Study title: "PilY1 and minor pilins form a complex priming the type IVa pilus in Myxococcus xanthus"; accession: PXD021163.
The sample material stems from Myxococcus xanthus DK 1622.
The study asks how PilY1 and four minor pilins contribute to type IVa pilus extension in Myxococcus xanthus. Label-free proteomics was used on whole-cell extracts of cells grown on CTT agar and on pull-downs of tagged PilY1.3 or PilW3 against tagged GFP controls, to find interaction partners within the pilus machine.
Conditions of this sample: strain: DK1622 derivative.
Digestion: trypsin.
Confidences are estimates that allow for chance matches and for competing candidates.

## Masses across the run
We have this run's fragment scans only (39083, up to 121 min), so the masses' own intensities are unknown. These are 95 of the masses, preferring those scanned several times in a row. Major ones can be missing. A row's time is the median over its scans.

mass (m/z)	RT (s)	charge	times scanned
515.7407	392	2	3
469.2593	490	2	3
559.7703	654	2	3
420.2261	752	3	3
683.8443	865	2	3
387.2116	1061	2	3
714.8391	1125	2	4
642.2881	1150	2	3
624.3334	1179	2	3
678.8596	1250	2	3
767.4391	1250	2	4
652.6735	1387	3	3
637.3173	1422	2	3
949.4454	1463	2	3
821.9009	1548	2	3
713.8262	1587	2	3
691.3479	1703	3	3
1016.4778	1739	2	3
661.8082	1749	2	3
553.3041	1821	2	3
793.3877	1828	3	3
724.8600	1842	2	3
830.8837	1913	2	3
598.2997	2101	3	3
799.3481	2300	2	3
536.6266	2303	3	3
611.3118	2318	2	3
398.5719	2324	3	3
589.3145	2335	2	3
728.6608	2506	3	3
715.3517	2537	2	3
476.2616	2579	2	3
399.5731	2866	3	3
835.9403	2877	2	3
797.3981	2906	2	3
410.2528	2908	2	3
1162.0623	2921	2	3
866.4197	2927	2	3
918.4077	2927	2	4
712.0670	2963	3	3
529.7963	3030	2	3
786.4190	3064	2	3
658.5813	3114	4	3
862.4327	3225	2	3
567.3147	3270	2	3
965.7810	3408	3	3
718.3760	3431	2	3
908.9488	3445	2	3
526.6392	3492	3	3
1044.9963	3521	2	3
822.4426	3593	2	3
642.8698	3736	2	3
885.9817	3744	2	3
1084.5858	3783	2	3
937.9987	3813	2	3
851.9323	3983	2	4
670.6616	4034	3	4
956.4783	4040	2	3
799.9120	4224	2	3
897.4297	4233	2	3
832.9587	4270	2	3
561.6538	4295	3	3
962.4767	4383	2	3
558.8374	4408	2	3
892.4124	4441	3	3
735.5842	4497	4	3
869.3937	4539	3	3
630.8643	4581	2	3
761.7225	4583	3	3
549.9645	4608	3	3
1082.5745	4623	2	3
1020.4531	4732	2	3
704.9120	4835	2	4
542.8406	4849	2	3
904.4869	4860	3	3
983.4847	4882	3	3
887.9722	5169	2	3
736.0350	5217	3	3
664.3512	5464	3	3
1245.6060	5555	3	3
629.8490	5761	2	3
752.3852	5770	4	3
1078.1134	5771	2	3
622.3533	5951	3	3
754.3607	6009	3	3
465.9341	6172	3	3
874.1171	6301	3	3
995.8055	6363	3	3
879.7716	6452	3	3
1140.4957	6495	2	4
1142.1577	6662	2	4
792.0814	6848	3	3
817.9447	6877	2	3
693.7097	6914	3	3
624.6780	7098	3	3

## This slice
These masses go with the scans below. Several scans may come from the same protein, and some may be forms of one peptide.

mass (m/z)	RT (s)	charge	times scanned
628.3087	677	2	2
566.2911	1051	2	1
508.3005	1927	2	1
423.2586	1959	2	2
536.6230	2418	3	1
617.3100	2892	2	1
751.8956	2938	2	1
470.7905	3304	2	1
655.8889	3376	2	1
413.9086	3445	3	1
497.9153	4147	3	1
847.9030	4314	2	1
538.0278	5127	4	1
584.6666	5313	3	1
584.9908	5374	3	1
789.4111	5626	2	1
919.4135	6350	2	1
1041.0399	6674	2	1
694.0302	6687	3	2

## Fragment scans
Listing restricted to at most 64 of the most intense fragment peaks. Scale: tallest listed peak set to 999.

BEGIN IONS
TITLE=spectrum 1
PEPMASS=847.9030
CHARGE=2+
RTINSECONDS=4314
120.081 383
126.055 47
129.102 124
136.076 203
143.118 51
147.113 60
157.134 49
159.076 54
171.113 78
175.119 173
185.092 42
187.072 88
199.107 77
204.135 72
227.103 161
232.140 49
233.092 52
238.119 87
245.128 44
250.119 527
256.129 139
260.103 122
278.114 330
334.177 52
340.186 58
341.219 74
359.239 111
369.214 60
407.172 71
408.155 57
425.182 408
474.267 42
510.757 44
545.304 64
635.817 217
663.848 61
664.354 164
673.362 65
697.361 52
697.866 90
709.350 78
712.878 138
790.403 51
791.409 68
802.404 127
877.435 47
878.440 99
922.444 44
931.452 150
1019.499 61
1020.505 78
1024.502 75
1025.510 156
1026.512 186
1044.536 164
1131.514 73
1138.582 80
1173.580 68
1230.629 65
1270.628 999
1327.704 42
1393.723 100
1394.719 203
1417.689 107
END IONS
Top candidate: NYFPELEEQADALR (confident)
Source protein: DNA-binding protein (MXAN_4958, Q1D2K9)
Matched peaks:
  1270.628 y11
  250.119 a2
  425.182 b3
  120.081 immonium F
  278.114 b2
  635.817 y11(2+)
  136.076 immonium Y
  1026.512 y9-H2O
  175.119 y1
  1044.536 y9
  227.103 internal PE
  931.452 y8
  802.404 y7
  260.103 b2-H2O
  359.239 y3
  1417.689 y12
  187.072 internal AD
  709.350 y12(2+)
  199.107 internal PE-CO
  407.172 b3-H2O
  1173.580 y10
  673.362 y6
  545.304 y5
  340.186 internal PEL
  408.155 b3-NH3
  159.076 internal AD-CO
  245.128 internal FP
  474.267 y4

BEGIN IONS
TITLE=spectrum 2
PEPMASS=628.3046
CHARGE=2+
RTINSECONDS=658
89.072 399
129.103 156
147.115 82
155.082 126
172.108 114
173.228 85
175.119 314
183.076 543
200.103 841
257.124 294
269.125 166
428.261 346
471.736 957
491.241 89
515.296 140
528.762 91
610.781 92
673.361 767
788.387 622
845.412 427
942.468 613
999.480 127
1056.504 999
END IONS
Top candidate: AQGGPGN(+0.98)GTSPGVR (confident)
Source protein: DNA-binding protein (MXAN_4958, Q1D2K9)
Matched peaks:
  1056.504 y12
  471.736 y10(2+)
  200.103 b2
  673.361 y7
  788.387 y8
  942.468 y10
  183.076 b2-NH3
  845.412 y9
  428.261 y4
  175.119 y1
  257.124 b3
  269.125 internal GGPG
  515.296 y5
  999.480 y11
  155.082 internal GP
  172.108 a2
  528.762 y12(2+)
  491.241 y11-H2O(2+)

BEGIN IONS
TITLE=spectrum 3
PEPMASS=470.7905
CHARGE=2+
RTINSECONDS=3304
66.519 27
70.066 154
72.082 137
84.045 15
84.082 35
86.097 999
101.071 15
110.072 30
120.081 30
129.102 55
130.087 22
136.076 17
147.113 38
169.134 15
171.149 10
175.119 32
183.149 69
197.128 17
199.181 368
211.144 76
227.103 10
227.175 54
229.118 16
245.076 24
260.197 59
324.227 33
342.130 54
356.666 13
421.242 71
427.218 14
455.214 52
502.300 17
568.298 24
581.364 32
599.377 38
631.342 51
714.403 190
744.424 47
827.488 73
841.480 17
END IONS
Top candidate: LLDEPLLK (confident)
Source protein: DNA-binding protein (MXAN_4958, Q1D2K9)
Matched peaks:
  86.097 immonium L/I
  199.181 a2
  714.403 y6
  70.066 immonium P
  211.144 internal PL
  827.488 y7
  183.149 internal PL-CO
  260.197 y2
  129.102 y1-H2O
  227.175 b2
  342.130 internal DEP
  455.214 internal LDEP
  147.113 y1
  599.377 y5
  84.082 immonium K-NH3
  324.227 internal PLL
  581.364 y5-H2O
  568.298 b5
  245.076 internal DE
  130.087 y1-NH3
  229.118 internal LD
  84.045 immonium E-H2O
  227.103 internal EP

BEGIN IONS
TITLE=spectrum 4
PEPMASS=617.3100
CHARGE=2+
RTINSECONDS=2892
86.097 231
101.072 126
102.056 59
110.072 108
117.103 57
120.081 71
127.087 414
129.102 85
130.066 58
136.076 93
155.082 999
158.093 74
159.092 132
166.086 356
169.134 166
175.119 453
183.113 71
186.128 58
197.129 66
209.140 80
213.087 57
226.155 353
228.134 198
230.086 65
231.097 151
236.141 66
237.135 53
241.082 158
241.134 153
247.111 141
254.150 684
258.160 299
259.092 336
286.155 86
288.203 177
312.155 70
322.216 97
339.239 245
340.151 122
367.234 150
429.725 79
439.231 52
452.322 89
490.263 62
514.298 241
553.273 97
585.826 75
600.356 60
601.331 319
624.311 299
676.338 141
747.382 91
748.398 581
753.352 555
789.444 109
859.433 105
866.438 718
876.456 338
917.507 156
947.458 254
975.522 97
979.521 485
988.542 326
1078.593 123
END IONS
Top candidate: EEVQFSPELR (confident)
Source protein: Metallo-beta-lactamase family protein (MXAN_2490, Q1D9G4)
Matched peaks:
  748.398 y6
  175.119 y1
  876.456 y7
  259.092 b2
  601.331 y5
  514.298 y4
  86.097 immonium L/I
  288.203 y2
  241.082 b2-H2O
  231.097 a2
  101.072 immonium Q
  340.151 b3-H2O
  859.433 y7-NH3
  975.522 y8
  429.725 y7-H2O(2+)
  158.093 y1-NH3
  120.081 immonium F
  102.056 a1
Probable co-eluting peptide: GPVLLEANTYR/2 at m/z 616.84, with b2 155.082, b3 254.150, b4 367.234, y3 439.231, y4 553.273, y5 624.311, y6 753.352, y7 866.438, y8 979.521, y9 1078.593

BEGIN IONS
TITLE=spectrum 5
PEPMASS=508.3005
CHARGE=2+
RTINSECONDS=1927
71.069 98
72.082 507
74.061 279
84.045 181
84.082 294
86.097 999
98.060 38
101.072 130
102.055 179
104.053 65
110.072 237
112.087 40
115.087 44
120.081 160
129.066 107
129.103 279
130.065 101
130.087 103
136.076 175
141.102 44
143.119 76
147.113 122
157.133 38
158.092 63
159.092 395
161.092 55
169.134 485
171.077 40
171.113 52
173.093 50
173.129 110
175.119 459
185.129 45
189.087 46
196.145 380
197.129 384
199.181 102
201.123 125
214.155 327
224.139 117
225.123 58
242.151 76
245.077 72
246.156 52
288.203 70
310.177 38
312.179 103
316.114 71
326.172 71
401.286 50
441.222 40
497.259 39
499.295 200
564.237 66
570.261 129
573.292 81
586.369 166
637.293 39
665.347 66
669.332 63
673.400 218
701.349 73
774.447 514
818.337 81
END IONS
Top candidate: QITSGQLIR (tentative); or QLTSGQLIR (tentative)
Leucine and isoleucine cannot be told apart here.
Source protein: DNA-binding protein (MXAN_4958, Q1D2K9)
Matched peaks for the first candidate:
  86.097 immonium L/I
  774.447 y7
  175.119 y1
  214.155 a2
  74.061 immonium T
  673.400 y6
  499.295 precursor-H2O(2+)
  84.045 immonium Q-NH3
  586.369 y5
  101.072 a1
  224.139 b2-H2O
  242.151 b2
  326.172 b3-NH3
  288.203 y2
  158.092 y1-NH3
  225.123 b2-NH3
  401.286 y3
  112.087 immonium R-NH3

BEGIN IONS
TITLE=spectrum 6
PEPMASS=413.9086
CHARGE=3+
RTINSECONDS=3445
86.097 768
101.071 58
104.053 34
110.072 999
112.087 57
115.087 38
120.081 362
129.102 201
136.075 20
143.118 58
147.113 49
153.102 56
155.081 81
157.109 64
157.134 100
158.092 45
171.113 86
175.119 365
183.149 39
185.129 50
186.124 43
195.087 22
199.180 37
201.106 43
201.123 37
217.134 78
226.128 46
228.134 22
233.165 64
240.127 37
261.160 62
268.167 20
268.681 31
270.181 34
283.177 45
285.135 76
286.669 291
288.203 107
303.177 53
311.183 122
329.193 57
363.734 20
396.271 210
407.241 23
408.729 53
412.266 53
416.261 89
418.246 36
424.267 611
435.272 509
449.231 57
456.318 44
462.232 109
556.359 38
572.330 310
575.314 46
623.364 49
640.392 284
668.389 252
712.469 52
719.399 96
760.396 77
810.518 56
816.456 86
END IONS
Top candidate: RPGLPFHFLR (confident)
Source protein: DNA-binding protein (MXAN_4958, Q1D2K9)
Matched peaks:
  110.072 immonium H
  86.097 immonium L/I
  424.267 b4
  435.272 y3
  175.119 y1
  120.081 immonium F
  572.330 y4
  286.669 y4(2+)
  640.392 a6
  668.389 b6
  396.271 a4
  311.183 b3
  288.203 y2
  719.399 y5
  171.113 internal GL
  816.456 y6
  155.081 internal PG
  285.135 internal FH
  157.109 y1-H2O
  233.165 internal FL-CO
  261.160 internal FL
  143.118 internal GL-CO
  112.087 immonium R-NH3
  408.729 y6(2+)
  158.092 y1-NH3
  418.246 y3-NH3
  407.241 b4-NH3
  268.167 internal PGL

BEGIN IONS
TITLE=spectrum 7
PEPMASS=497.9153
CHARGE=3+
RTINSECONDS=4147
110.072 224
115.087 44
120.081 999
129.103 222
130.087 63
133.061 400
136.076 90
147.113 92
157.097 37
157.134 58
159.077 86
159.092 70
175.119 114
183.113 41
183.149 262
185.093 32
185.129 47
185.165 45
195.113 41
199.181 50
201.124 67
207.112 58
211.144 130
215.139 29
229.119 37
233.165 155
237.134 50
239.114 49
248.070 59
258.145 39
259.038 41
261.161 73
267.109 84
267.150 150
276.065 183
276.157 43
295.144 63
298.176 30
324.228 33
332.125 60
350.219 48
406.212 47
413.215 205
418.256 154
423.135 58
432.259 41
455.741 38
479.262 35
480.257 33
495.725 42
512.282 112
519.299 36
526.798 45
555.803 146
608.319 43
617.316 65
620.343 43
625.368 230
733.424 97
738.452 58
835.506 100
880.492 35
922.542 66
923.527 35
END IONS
Top candidate: DC(+57.02)FFSPILVHEK (confident)
Source protein: DNA-binding protein (MXAN_4958, Q1D2K9)
Matched peaks:
  120.081 immonium F
  183.149 internal PI-CO
  625.368 y5
  110.072 immonium H
  129.103 y1-H2O
  413.215 y3
  276.065 b2
  418.256 y7(2+)
  267.150 internal FF-CO
  211.144 internal PI
  512.282 y4
  835.506 y7
  147.113 y1
  267.109 internal HE
  922.542 y8
  295.144 internal FF
  130.087 y1-NH3
  248.070 a2
  207.112 y3(2+)
  423.135 b3
  738.452 y6
  237.134 internal VH
  239.114 internal HE-CO
  350.219 internal LVH
  526.798 y9-NH3(2+)
  276.157 y2
  258.145 y2-H2O
  157.097 internal SP-CO
  479.262 internal LVHE
  324.228 internal PIL
  185.093 internal SP
  298.176 internal SPI

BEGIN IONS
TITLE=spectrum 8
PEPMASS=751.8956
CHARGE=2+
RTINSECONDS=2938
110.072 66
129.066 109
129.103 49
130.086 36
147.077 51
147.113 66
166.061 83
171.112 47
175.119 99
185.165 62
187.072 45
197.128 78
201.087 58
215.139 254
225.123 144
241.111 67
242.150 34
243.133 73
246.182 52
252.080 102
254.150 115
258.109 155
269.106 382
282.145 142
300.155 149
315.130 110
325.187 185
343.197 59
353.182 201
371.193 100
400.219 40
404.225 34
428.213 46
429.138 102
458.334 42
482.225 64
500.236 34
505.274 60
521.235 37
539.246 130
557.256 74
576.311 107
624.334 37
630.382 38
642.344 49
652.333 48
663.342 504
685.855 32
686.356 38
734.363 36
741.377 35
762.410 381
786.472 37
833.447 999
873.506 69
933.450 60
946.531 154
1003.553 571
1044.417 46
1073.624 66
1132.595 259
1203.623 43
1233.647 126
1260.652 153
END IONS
Top candidate: ELGAEGIAVSATSAAR (confident)
Source protein: Phosphatase, Ppx/GppA family (MXAN_5759, Q1D0C7)
Matched peaks:
  833.447 y9
  1003.553 y11
  663.342 y7
  762.410 y8
  1132.595 y12
  215.139 a2
  353.182 b4-H2O
  258.109 internal GAE
  946.531 y10
  1260.652 y14
  300.155 b3
  225.123 b2-H2O
  282.145 b3-H2O
  539.246 b6-H2O
  315.130 internal GAEG
  129.066 internal GA
  576.311 y6
  371.193 b4
  175.119 y1
  557.256 b6
  243.133 b2
  482.225 b5-H2O
  505.274 y5
  343.197 a4
  201.087 internal AE
  652.333 b7-H2O
  171.112 internal LG
  187.072 internal EG
  1203.623 y13
  741.377 b8
  242.150 internal LGA
  404.225 y4
  500.236 b5

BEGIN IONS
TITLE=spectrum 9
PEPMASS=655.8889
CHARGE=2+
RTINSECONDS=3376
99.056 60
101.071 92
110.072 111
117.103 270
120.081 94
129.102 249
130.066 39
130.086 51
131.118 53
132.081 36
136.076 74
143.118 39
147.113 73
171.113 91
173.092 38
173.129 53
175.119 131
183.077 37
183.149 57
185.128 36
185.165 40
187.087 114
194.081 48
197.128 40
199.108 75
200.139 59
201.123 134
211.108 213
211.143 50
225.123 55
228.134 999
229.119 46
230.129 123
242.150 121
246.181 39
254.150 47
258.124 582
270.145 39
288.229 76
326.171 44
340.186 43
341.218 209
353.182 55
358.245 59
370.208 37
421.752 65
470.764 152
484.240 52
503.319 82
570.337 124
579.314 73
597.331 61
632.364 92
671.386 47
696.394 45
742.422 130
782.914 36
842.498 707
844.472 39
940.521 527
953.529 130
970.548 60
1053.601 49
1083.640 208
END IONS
Top candidate: VQLQPIEGSIVK (confident)
Source protein: DNA-binding protein (MXAN_4958, Q1D2K9)
Matched peaks:
  228.134 b2
  842.498 y8
  129.102 y1-H2O
  211.108 b2-NH3
  341.218 b3
  1083.640 y10
  953.529 y9-NH3
  632.364 y6
  101.071 immonium Q
  503.319 y5
  147.113 y1
  421.752 y8(2+)
  970.548 y9
  200.139 a2
  484.240 internal PIEGS
  130.086 y1-NH3
  340.186 internal PIE
  246.181 y2
  370.208 internal QLQ
Probable co-eluting peptide: AWLPTATPQAVR/2 at m/z 655.87, with y1 175.119, b2 258.124, y5 570.337, y6 671.386, y7 742.422, y9 940.521, y10 1053.601

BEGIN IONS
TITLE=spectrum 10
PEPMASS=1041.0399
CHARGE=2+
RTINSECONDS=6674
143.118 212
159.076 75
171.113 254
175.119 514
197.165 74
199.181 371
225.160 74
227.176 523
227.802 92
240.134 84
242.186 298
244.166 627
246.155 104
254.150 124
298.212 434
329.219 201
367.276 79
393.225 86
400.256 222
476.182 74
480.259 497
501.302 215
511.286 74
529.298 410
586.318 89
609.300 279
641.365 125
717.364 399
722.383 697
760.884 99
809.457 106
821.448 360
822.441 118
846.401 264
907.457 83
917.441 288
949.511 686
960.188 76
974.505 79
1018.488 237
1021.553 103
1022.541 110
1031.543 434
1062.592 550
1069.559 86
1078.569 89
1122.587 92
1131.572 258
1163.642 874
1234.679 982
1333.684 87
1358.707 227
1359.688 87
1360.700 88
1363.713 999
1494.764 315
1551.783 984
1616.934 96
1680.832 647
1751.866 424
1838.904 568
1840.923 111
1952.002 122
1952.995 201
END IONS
Top candidate: KLSAEGMEATLQVLESFAR with an M+1 precursor (confident)
Source protein: Phosphatase, Ppx/GppA family (MXAN_5759, Q1D0C7)
Matched peaks:
  1363.713 y12
  1551.783 y14
  1234.679 y11
  1163.642 y10
  722.383 y6
  949.511 y8
  1680.832 y15
  1838.904 y17
  1062.592 y9
  175.119 y1
  480.259 y4
  1031.543 precursor-H2O(2+)
  1751.866 y16
  529.298 b5
  717.364 b7
  821.448 y7
  1494.764 y13
  242.186 b2
  917.441 b9
  609.300 y5
  846.401 b8
  1131.572 b11
  1018.488 b10
  1358.707 b13
  400.256 b4
  501.302 a5
  329.219 b3
  246.155 y2
  586.318 b6
  393.225 y3
  159.076 internal SA
  225.160 b2-NH3
  511.286 b5-H2O

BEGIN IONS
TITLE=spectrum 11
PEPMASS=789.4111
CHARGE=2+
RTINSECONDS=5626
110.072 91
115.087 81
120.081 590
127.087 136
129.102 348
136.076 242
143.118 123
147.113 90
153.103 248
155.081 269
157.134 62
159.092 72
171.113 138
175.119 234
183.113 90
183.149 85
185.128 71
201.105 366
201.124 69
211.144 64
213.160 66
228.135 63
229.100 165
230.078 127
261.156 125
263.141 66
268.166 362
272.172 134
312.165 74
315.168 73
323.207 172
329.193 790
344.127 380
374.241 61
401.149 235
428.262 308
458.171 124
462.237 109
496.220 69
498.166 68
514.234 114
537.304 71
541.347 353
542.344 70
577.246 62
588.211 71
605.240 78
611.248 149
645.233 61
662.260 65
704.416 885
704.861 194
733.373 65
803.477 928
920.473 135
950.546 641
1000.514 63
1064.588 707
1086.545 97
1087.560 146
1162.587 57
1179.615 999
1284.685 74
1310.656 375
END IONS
Top candidate: LGPMDNFVYLVGPR (confident)
Source protein: Metallo-beta-lactamase family protein (MXAN_2490, Q1D9G4)
Matched peaks:
  1179.615 y10
  803.477 y7
  329.193 y3
  1064.588 y9
  950.546 y8
  120.081 immonium F
  344.127 internal PMD
  1310.656 y11
  201.105 internal PM-CO
  268.166 b3
  541.347 y5
  428.262 y4
  155.081 internal GP
  153.103 b2-H2O
  136.076 immonium Y
  401.149 internal GPMD
  175.119 y1
  229.100 internal PM
  611.248 b6-NH3
  171.113 b2
  127.087 internal GP-CO
  272.172 y2
  230.078 internal DN
  458.171 internal PMDN
  143.118 a2
  514.234 b5
  605.240 internal PMDNF
  312.165 y3-NH3
  496.220 b5-H2O
  213.160 internal LV
  263.141 internal VY
  1162.587 y10-NH3

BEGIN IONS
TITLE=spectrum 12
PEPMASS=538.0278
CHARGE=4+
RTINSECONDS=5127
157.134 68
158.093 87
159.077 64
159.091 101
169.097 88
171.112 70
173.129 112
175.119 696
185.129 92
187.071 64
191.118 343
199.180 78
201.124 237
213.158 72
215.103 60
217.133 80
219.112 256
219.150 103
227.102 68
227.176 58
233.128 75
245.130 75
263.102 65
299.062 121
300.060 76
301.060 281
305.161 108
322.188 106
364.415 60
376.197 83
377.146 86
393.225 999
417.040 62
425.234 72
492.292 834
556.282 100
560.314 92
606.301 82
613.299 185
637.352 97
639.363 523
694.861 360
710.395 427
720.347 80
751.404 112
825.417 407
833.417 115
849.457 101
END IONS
Top candidate: KKNPYFAFDNVDAFVAFR (confident)
Source protein: Metallo-beta-lactamase family protein (MXAN_2490, Q1D9G4)
Matched peaks:
  393.225 y3
  492.292 y4
  175.119 y1
  639.363 y5
  710.395 y6
  825.417 y7
  191.118 internal FA-CO
  219.112 internal FA
  613.299 b10(2+)
  305.161 y2-NH3
  322.188 y2
  849.457 b7
  556.282 b9(2+)
  158.093 y1-NH3
  377.146 internal FDN
  376.197 y3-NH3
  720.347 b12(2+)
  425.234 b7(2+)
  171.112 internal VA
  263.102 internal FD
  187.071 internal DA
  159.077 internal DA-CO
  215.103 internal VD

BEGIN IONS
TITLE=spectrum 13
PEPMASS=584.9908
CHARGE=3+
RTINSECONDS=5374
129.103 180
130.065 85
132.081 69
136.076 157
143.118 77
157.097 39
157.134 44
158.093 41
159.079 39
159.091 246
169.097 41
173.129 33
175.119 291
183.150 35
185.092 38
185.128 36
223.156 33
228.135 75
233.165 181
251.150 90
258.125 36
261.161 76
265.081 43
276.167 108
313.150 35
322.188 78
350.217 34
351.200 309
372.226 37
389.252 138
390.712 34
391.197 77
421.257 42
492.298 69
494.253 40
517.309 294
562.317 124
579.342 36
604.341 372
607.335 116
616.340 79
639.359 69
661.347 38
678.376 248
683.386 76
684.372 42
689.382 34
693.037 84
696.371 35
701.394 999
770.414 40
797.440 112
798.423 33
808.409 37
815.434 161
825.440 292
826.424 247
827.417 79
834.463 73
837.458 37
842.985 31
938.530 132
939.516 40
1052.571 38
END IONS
Top candidate: WAVHLAFLNPSQLTR (confident)
Source protein: DNA-binding protein (MXAN_4958, Q1D2K9)
Matched peaks:
  701.394 y6
  604.341 y5
  351.200 y6(2+)
  517.309 y4
  825.440 b7
  175.119 y1
  678.376 b6
  159.091 immonium W
  233.165 internal FL-CO
  815.434 y7
  389.252 y3
  938.530 b8
  607.335 b5
  276.167 y2
  251.150 internal HL
  322.188 internal HLA
  683.386 y6-H2O
  261.161 internal FL
  228.135 internal LN
  157.134 internal LA-CO
  421.257 internal AVHL
  684.372 y6-NH3
  158.093 y1-NH3
  494.253 b4
  157.097 internal PS-CO
  185.092 internal PS
  1052.571 b9
  372.226 y3-NH3
  185.128 internal LA
  258.125 b2
  579.342 a5
  313.150 internal PSQ
  350.217 internal VHL
  798.423 y7-NH3
  223.156 internal HL-CO

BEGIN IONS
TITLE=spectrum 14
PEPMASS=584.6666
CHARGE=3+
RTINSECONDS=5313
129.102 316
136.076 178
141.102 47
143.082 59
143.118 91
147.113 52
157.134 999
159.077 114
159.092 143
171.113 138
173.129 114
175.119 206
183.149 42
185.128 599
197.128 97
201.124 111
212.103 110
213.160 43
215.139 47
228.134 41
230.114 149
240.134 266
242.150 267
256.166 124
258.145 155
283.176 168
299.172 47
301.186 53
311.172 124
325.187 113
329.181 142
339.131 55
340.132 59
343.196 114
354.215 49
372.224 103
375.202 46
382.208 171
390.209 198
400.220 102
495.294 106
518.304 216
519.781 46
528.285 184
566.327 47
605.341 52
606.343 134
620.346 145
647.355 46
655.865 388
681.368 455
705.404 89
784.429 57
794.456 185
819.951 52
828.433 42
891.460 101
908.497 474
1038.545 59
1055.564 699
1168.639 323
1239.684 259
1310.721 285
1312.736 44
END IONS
Top candidate: LAGTVAALFNLYKNTR (confident)
Source protein: DNA-binding protein (MXAN_4958, Q1D2K9)
Matched peaks:
  157.134 a2
  1055.564 y8
  185.128 b2
  908.497 y7
  681.368 y5
  655.865 y11(2+)
  1168.639 y9
  1310.721 y11
  242.150 b3
  240.134 internal GTV-H2O
  1239.684 y10
  518.304 y4
  175.119 y1
  390.209 y3
  794.456 y6
  528.285 y8(2+)
  136.076 immonium Y
  258.145 internal GTV
  230.114 internal AGT
  620.346 y10(2+)
  329.181 internal AGTV
  171.113 internal VA
  256.166 internal AAL
  343.196 b4
  173.129 internal TV-CO
  159.077 internal GT
  325.187 b4-H2O
  201.124 internal TV
  212.103 internal AGT-H2O
  495.294 b6-H2O
  891.460 y7-NH3
  143.118 internal VA-CO
  705.404 y12(2+)
  1038.545 y8-NH3
  143.082 internal AA
  784.429 y14(2+)
  819.951 y15(2+)
  566.327 b7-H2O
  375.202 internal LFN
  647.355 y11-NH3(2+)
  228.134 internal NL

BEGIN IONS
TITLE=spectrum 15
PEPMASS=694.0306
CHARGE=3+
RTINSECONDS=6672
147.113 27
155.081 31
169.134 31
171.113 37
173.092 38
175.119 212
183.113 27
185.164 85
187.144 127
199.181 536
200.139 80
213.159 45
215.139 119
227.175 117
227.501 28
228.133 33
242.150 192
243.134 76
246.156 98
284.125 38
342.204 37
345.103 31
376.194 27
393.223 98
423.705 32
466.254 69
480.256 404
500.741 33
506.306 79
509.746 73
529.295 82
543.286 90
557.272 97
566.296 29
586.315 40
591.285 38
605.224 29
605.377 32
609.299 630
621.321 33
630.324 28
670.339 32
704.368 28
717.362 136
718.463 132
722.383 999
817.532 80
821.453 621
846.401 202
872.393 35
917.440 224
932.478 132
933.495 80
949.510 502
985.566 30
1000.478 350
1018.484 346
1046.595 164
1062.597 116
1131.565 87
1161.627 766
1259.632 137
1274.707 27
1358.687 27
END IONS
Top candidate: KLSAEGMEATLQVLESFAR (confident)
Source protein: Phosphatase, Ppx/GppA family (MXAN_5759, Q1D0C7)
Matched peaks:
  722.383 y6
  609.299 y5
  821.453 y7
  949.510 y8
  480.256 y4
  1000.478 b10-H2O
  1018.484 b10
  917.440 b9
  175.119 y1
  846.401 b8
  242.150 internal LQ
  1259.632 b12
  717.362 b7
  932.478 y8-NH3
  187.144 internal TL-CO
  215.139 internal TL
  1062.597 y9
  246.156 y2
  393.223 y3
  1131.565 b11
  185.164 internal VL-CO
  529.295 b5
  200.139 internal QV-CO
  243.134 internal LE
  509.746 b10(2+)
  466.254 y8-H2O(2+)
  213.159 internal VL
  586.315 b6
  591.285 y5-H2O
  173.092 internal AT
  342.204 internal VLE
  228.133 internal QV
  500.741 b10-H2O(2+)
  621.321 b12-H2O(2+)
  423.705 b8(2+)
  155.081 internal AT-H2O
  566.296 b11(2+)
  630.324 b12(2+)
  704.368 y6-H2O
  1358.687 b13
  376.194 y3-NH3

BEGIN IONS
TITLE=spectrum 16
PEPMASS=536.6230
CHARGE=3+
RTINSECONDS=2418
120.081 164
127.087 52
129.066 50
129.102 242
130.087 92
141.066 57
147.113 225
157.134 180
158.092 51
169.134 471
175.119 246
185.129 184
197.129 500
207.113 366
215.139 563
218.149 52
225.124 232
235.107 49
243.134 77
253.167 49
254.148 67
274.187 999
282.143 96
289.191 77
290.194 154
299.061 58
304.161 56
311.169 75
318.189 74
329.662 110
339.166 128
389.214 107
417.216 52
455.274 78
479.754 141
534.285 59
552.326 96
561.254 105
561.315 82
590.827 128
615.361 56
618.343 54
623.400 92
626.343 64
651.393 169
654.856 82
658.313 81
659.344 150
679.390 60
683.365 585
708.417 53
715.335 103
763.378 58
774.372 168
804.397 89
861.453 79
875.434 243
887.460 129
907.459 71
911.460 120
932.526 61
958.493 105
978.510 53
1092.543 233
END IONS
Top candidate: ELGGALRPVGPGDDVR (confident)
Source protein: Metallo-beta-lactamase family protein (MXAN_2490, Q1D9G4)
Matched peaks:
  274.187 y2
  683.365 y14(2+)
  215.139 a2
  197.129 internal PV
  169.134 internal PV-CO
  175.119 y1
  225.124 b2-H2O
  185.129 internal AL
  157.134 internal AL-CO
  590.827 y11(2+)
  339.166 b4-H2O
  911.460 y9
  329.662 y6(2+)
  389.214 y3
  715.335 y7
  282.143 b3-H2O
  654.856 y13(2+)
  658.313 y6
  243.134 b2
  311.169 internal VGPG
  254.148 internal PVG
  626.343 y12(2+)
  932.526 b10-H2O
  679.390 b7-H2O
  534.285 y10(2+)
  158.092 y1-NH3
  129.066 internal GA

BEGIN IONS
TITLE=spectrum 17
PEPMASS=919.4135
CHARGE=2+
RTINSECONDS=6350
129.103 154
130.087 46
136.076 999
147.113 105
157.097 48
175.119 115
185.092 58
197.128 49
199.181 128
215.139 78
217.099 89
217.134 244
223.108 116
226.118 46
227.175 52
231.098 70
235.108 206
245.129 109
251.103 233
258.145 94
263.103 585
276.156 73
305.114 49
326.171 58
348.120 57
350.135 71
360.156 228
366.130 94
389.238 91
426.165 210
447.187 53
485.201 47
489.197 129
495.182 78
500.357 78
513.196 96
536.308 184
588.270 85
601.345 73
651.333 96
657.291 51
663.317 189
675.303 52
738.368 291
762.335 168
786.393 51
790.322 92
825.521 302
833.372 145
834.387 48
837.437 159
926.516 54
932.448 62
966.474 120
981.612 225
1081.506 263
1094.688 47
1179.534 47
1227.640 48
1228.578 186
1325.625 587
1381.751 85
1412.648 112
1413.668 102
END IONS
Top candidate: FDYSPFDEVSDFLEK (confident)
Source protein: DNA-binding protein (MXAN_4958, Q1D2K9)
Matched peaks:
  136.076 immonium Y
  1325.625 y11
  263.103 b2
  738.368 y6
  1081.506 y9
  217.134 internal PF-CO
  251.103 internal YS
  360.156 internal PFD
  426.165 b3
  235.108 a2
  663.317 y11(2+)
  1228.578 y10
  536.308 y4
  837.437 y7
  129.103 y1-H2O
  489.197 internal PFDE
  966.474 y8
  223.108 internal YS-CO
  1412.648 y12
  245.129 internal PF
  147.113 y1
  513.196 b4
  651.333 y5
  258.145 y2-H2O
  366.130 internal DYS
  389.238 y3
  588.270 internal PFDEV
  495.182 b4-H2O
  276.156 y2
  350.135 internal SDF
  185.092 internal SP
  348.120 internal DYS-H2O
  447.187 internal SPFD
  675.303 internal PFDEVS
  157.097 internal SP-CO
  485.201 a4
  130.087 y1-NH3
Probable co-eluting peptide: RAPYLPLDFQAEFFQVAPAGMC(+57.02)AR/3 at m/z 919.12, with y1 175.119, b5 601.345, y7 762.335, y8 833.372, b8 926.516, y9 932.448

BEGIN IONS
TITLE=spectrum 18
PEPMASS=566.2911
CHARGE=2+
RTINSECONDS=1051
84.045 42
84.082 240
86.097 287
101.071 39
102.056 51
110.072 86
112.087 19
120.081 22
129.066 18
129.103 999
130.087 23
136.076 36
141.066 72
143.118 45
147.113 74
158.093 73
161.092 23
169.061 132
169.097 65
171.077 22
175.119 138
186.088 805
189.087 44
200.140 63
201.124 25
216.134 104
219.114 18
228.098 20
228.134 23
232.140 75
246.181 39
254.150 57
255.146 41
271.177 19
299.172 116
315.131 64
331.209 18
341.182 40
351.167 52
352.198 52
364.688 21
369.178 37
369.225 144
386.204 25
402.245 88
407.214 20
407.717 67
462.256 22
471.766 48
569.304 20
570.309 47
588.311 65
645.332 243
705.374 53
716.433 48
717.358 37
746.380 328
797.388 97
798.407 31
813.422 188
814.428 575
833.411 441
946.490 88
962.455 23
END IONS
Top candidate: ANLSTGGEAVGR (confident)
Source protein: PatA-like N-terminal domain-containing protein (MXAN_4965, Q1D2K2)
Matched peaks:
  186.088 b2
  833.411 y9
  746.380 y8
  86.097 immonium L/I
  645.332 y7
  175.119 y1
  169.061 b2-NH3
  299.172 b3
  402.245 y4
  946.490 y10
  232.140 y2
  158.093 a2
  588.311 y6
  315.131 internal GGEA
  200.140 internal NL-CO
  102.056 immonium E
  189.087 internal ST
  84.045 immonium E-H2O
  369.178 b4-NH3
  386.204 b4
  201.124 internal LS
  228.134 internal NL
  161.092 internal ST-CO
  171.077 internal ST-H2O
  364.688 y8-H2O(2+)
  112.087 immonium R-NH3
  271.177 a3
  331.209 y3

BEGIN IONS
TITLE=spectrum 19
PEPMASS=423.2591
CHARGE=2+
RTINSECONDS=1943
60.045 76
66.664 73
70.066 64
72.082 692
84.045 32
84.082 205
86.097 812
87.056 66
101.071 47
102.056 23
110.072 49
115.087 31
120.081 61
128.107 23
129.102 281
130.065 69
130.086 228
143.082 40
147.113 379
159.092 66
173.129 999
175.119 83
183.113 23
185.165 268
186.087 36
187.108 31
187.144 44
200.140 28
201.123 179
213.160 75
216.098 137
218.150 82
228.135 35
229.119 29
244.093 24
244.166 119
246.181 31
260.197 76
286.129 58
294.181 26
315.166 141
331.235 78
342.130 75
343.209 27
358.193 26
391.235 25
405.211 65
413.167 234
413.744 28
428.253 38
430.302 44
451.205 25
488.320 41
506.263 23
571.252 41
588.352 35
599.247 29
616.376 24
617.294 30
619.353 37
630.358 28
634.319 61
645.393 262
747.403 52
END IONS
Top candidate: SLSQVLAK (confident)
Source protein: Metallo-beta-lactamase family protein (MXAN_2490, Q1D9G4)
Matched peaks:
  173.129 a2
  86.097 immonium L/I
  72.082 immonium V
  147.113 y1
  129.102 y1-H2O
  645.393 y6
  130.086 y1-NH3
  84.082 immonium K-NH3
  201.123 b2
  315.166 internal SQV
  216.098 internal SQ
  218.150 y2
  331.235 y3
  60.045 a1
  101.071 immonium Q
  430.302 y4
  428.253 internal LSQV
  228.135 internal QV
  84.045 immonium Q-NH3
  200.140 y2-H2O
  183.113 b2-H2O
Probable co-eluting peptide: VLQDFPK/2 at m/z 423.74, with b2 213.160, y2 244.166, y3 391.235, y4 506.263, y5 634.319, y6 747.403

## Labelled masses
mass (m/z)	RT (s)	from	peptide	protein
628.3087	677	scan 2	AQGGPGN(+0.98)GTSPGVR	DNA-binding protein (Q1D2K9)
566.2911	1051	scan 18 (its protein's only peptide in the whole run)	ANLSTGGEAVGR	PatA-like N-terminal domain-containing protein (Q1D2K2) (rests on one peptide)
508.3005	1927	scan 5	QITSGQLIR (I or L uncertain)	DNA-binding protein (Q1D2K9)
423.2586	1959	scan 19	SLSQVLAK	Metallo-beta-lactamase family protein (Q1D9G4)
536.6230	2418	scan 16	ELGGALRPVGPGDDVR	Metallo-beta-lactamase family protein (Q1D9G4)
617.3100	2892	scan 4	EEVQFSPELR	Metallo-beta-lactamase family protein (Q1D9G4)
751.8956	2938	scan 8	ELGAEGIAVSATSAAR	Phosphatase, Ppx/GppA family (Q1D0C7)
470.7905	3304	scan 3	LLDEPLLK	DNA-binding protein (Q1D2K9)
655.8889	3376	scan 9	VQLQPIEGSIVK	DNA-binding protein (Q1D2K9)
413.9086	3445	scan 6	RPGLPFHFLR	DNA-binding protein (Q1D2K9)
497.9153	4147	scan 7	DC(+57.02)FFSPILVHEK	DNA-binding protein (Q1D2K9)
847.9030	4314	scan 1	NYFPELEEQADALR	DNA-binding protein (Q1D2K9)
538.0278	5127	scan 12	KKNPYFAFDNVDAFVAFR	Metallo-beta-lactamase family protein (Q1D9G4)
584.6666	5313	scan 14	LAGTVAALFNLYKNTR	DNA-binding protein (Q1D2K9)
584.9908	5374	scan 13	WAVHLAFLNPSQLTR	DNA-binding protein (Q1D2K9)
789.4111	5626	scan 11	LGPMDNFVYLVGPR	Metallo-beta-lactamase family protein (Q1D9G4)
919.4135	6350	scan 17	FDYSPFDEVSDFLEK	DNA-binding protein (Q1D2K9)
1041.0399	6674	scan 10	KLSAEGMEATLQVLESFAR with an M+1 precursor	Phosphatase, Ppx/GppA family (Q1D0C7)
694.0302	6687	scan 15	KLSAEGMEATLQVLESFAR	Phosphatase, Ppx/GppA family (Q1D0C7)

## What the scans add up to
- Scans 1, 2, 3, 5, 6, 7, 9, 13, 14 and 17: 10 peptides of DNA-binding protein (MXAN_4958, Q1D2K9). These scans cover residues 84-91, 109-124, 142-170, 173-186, 194-202, 339-348, 376-390, 407-418 and 485-496 of its 539 residues.
- Scans 4, 11, 12, 16 and 19: 5 peptides of Metallo-beta-lactamase family protein (MXAN_2490, Q1D9G4). These scans cover residues 11-24, 84-109, 163-170 and 196-213 of its 218 residues.
- Scans 8, 10 and 15: 2 peptides of Phosphatase, Ppx/GppA family (MXAN_5759, Q1D0C7). These scans cover residues 48-66 and 70-85 of its 311 residues.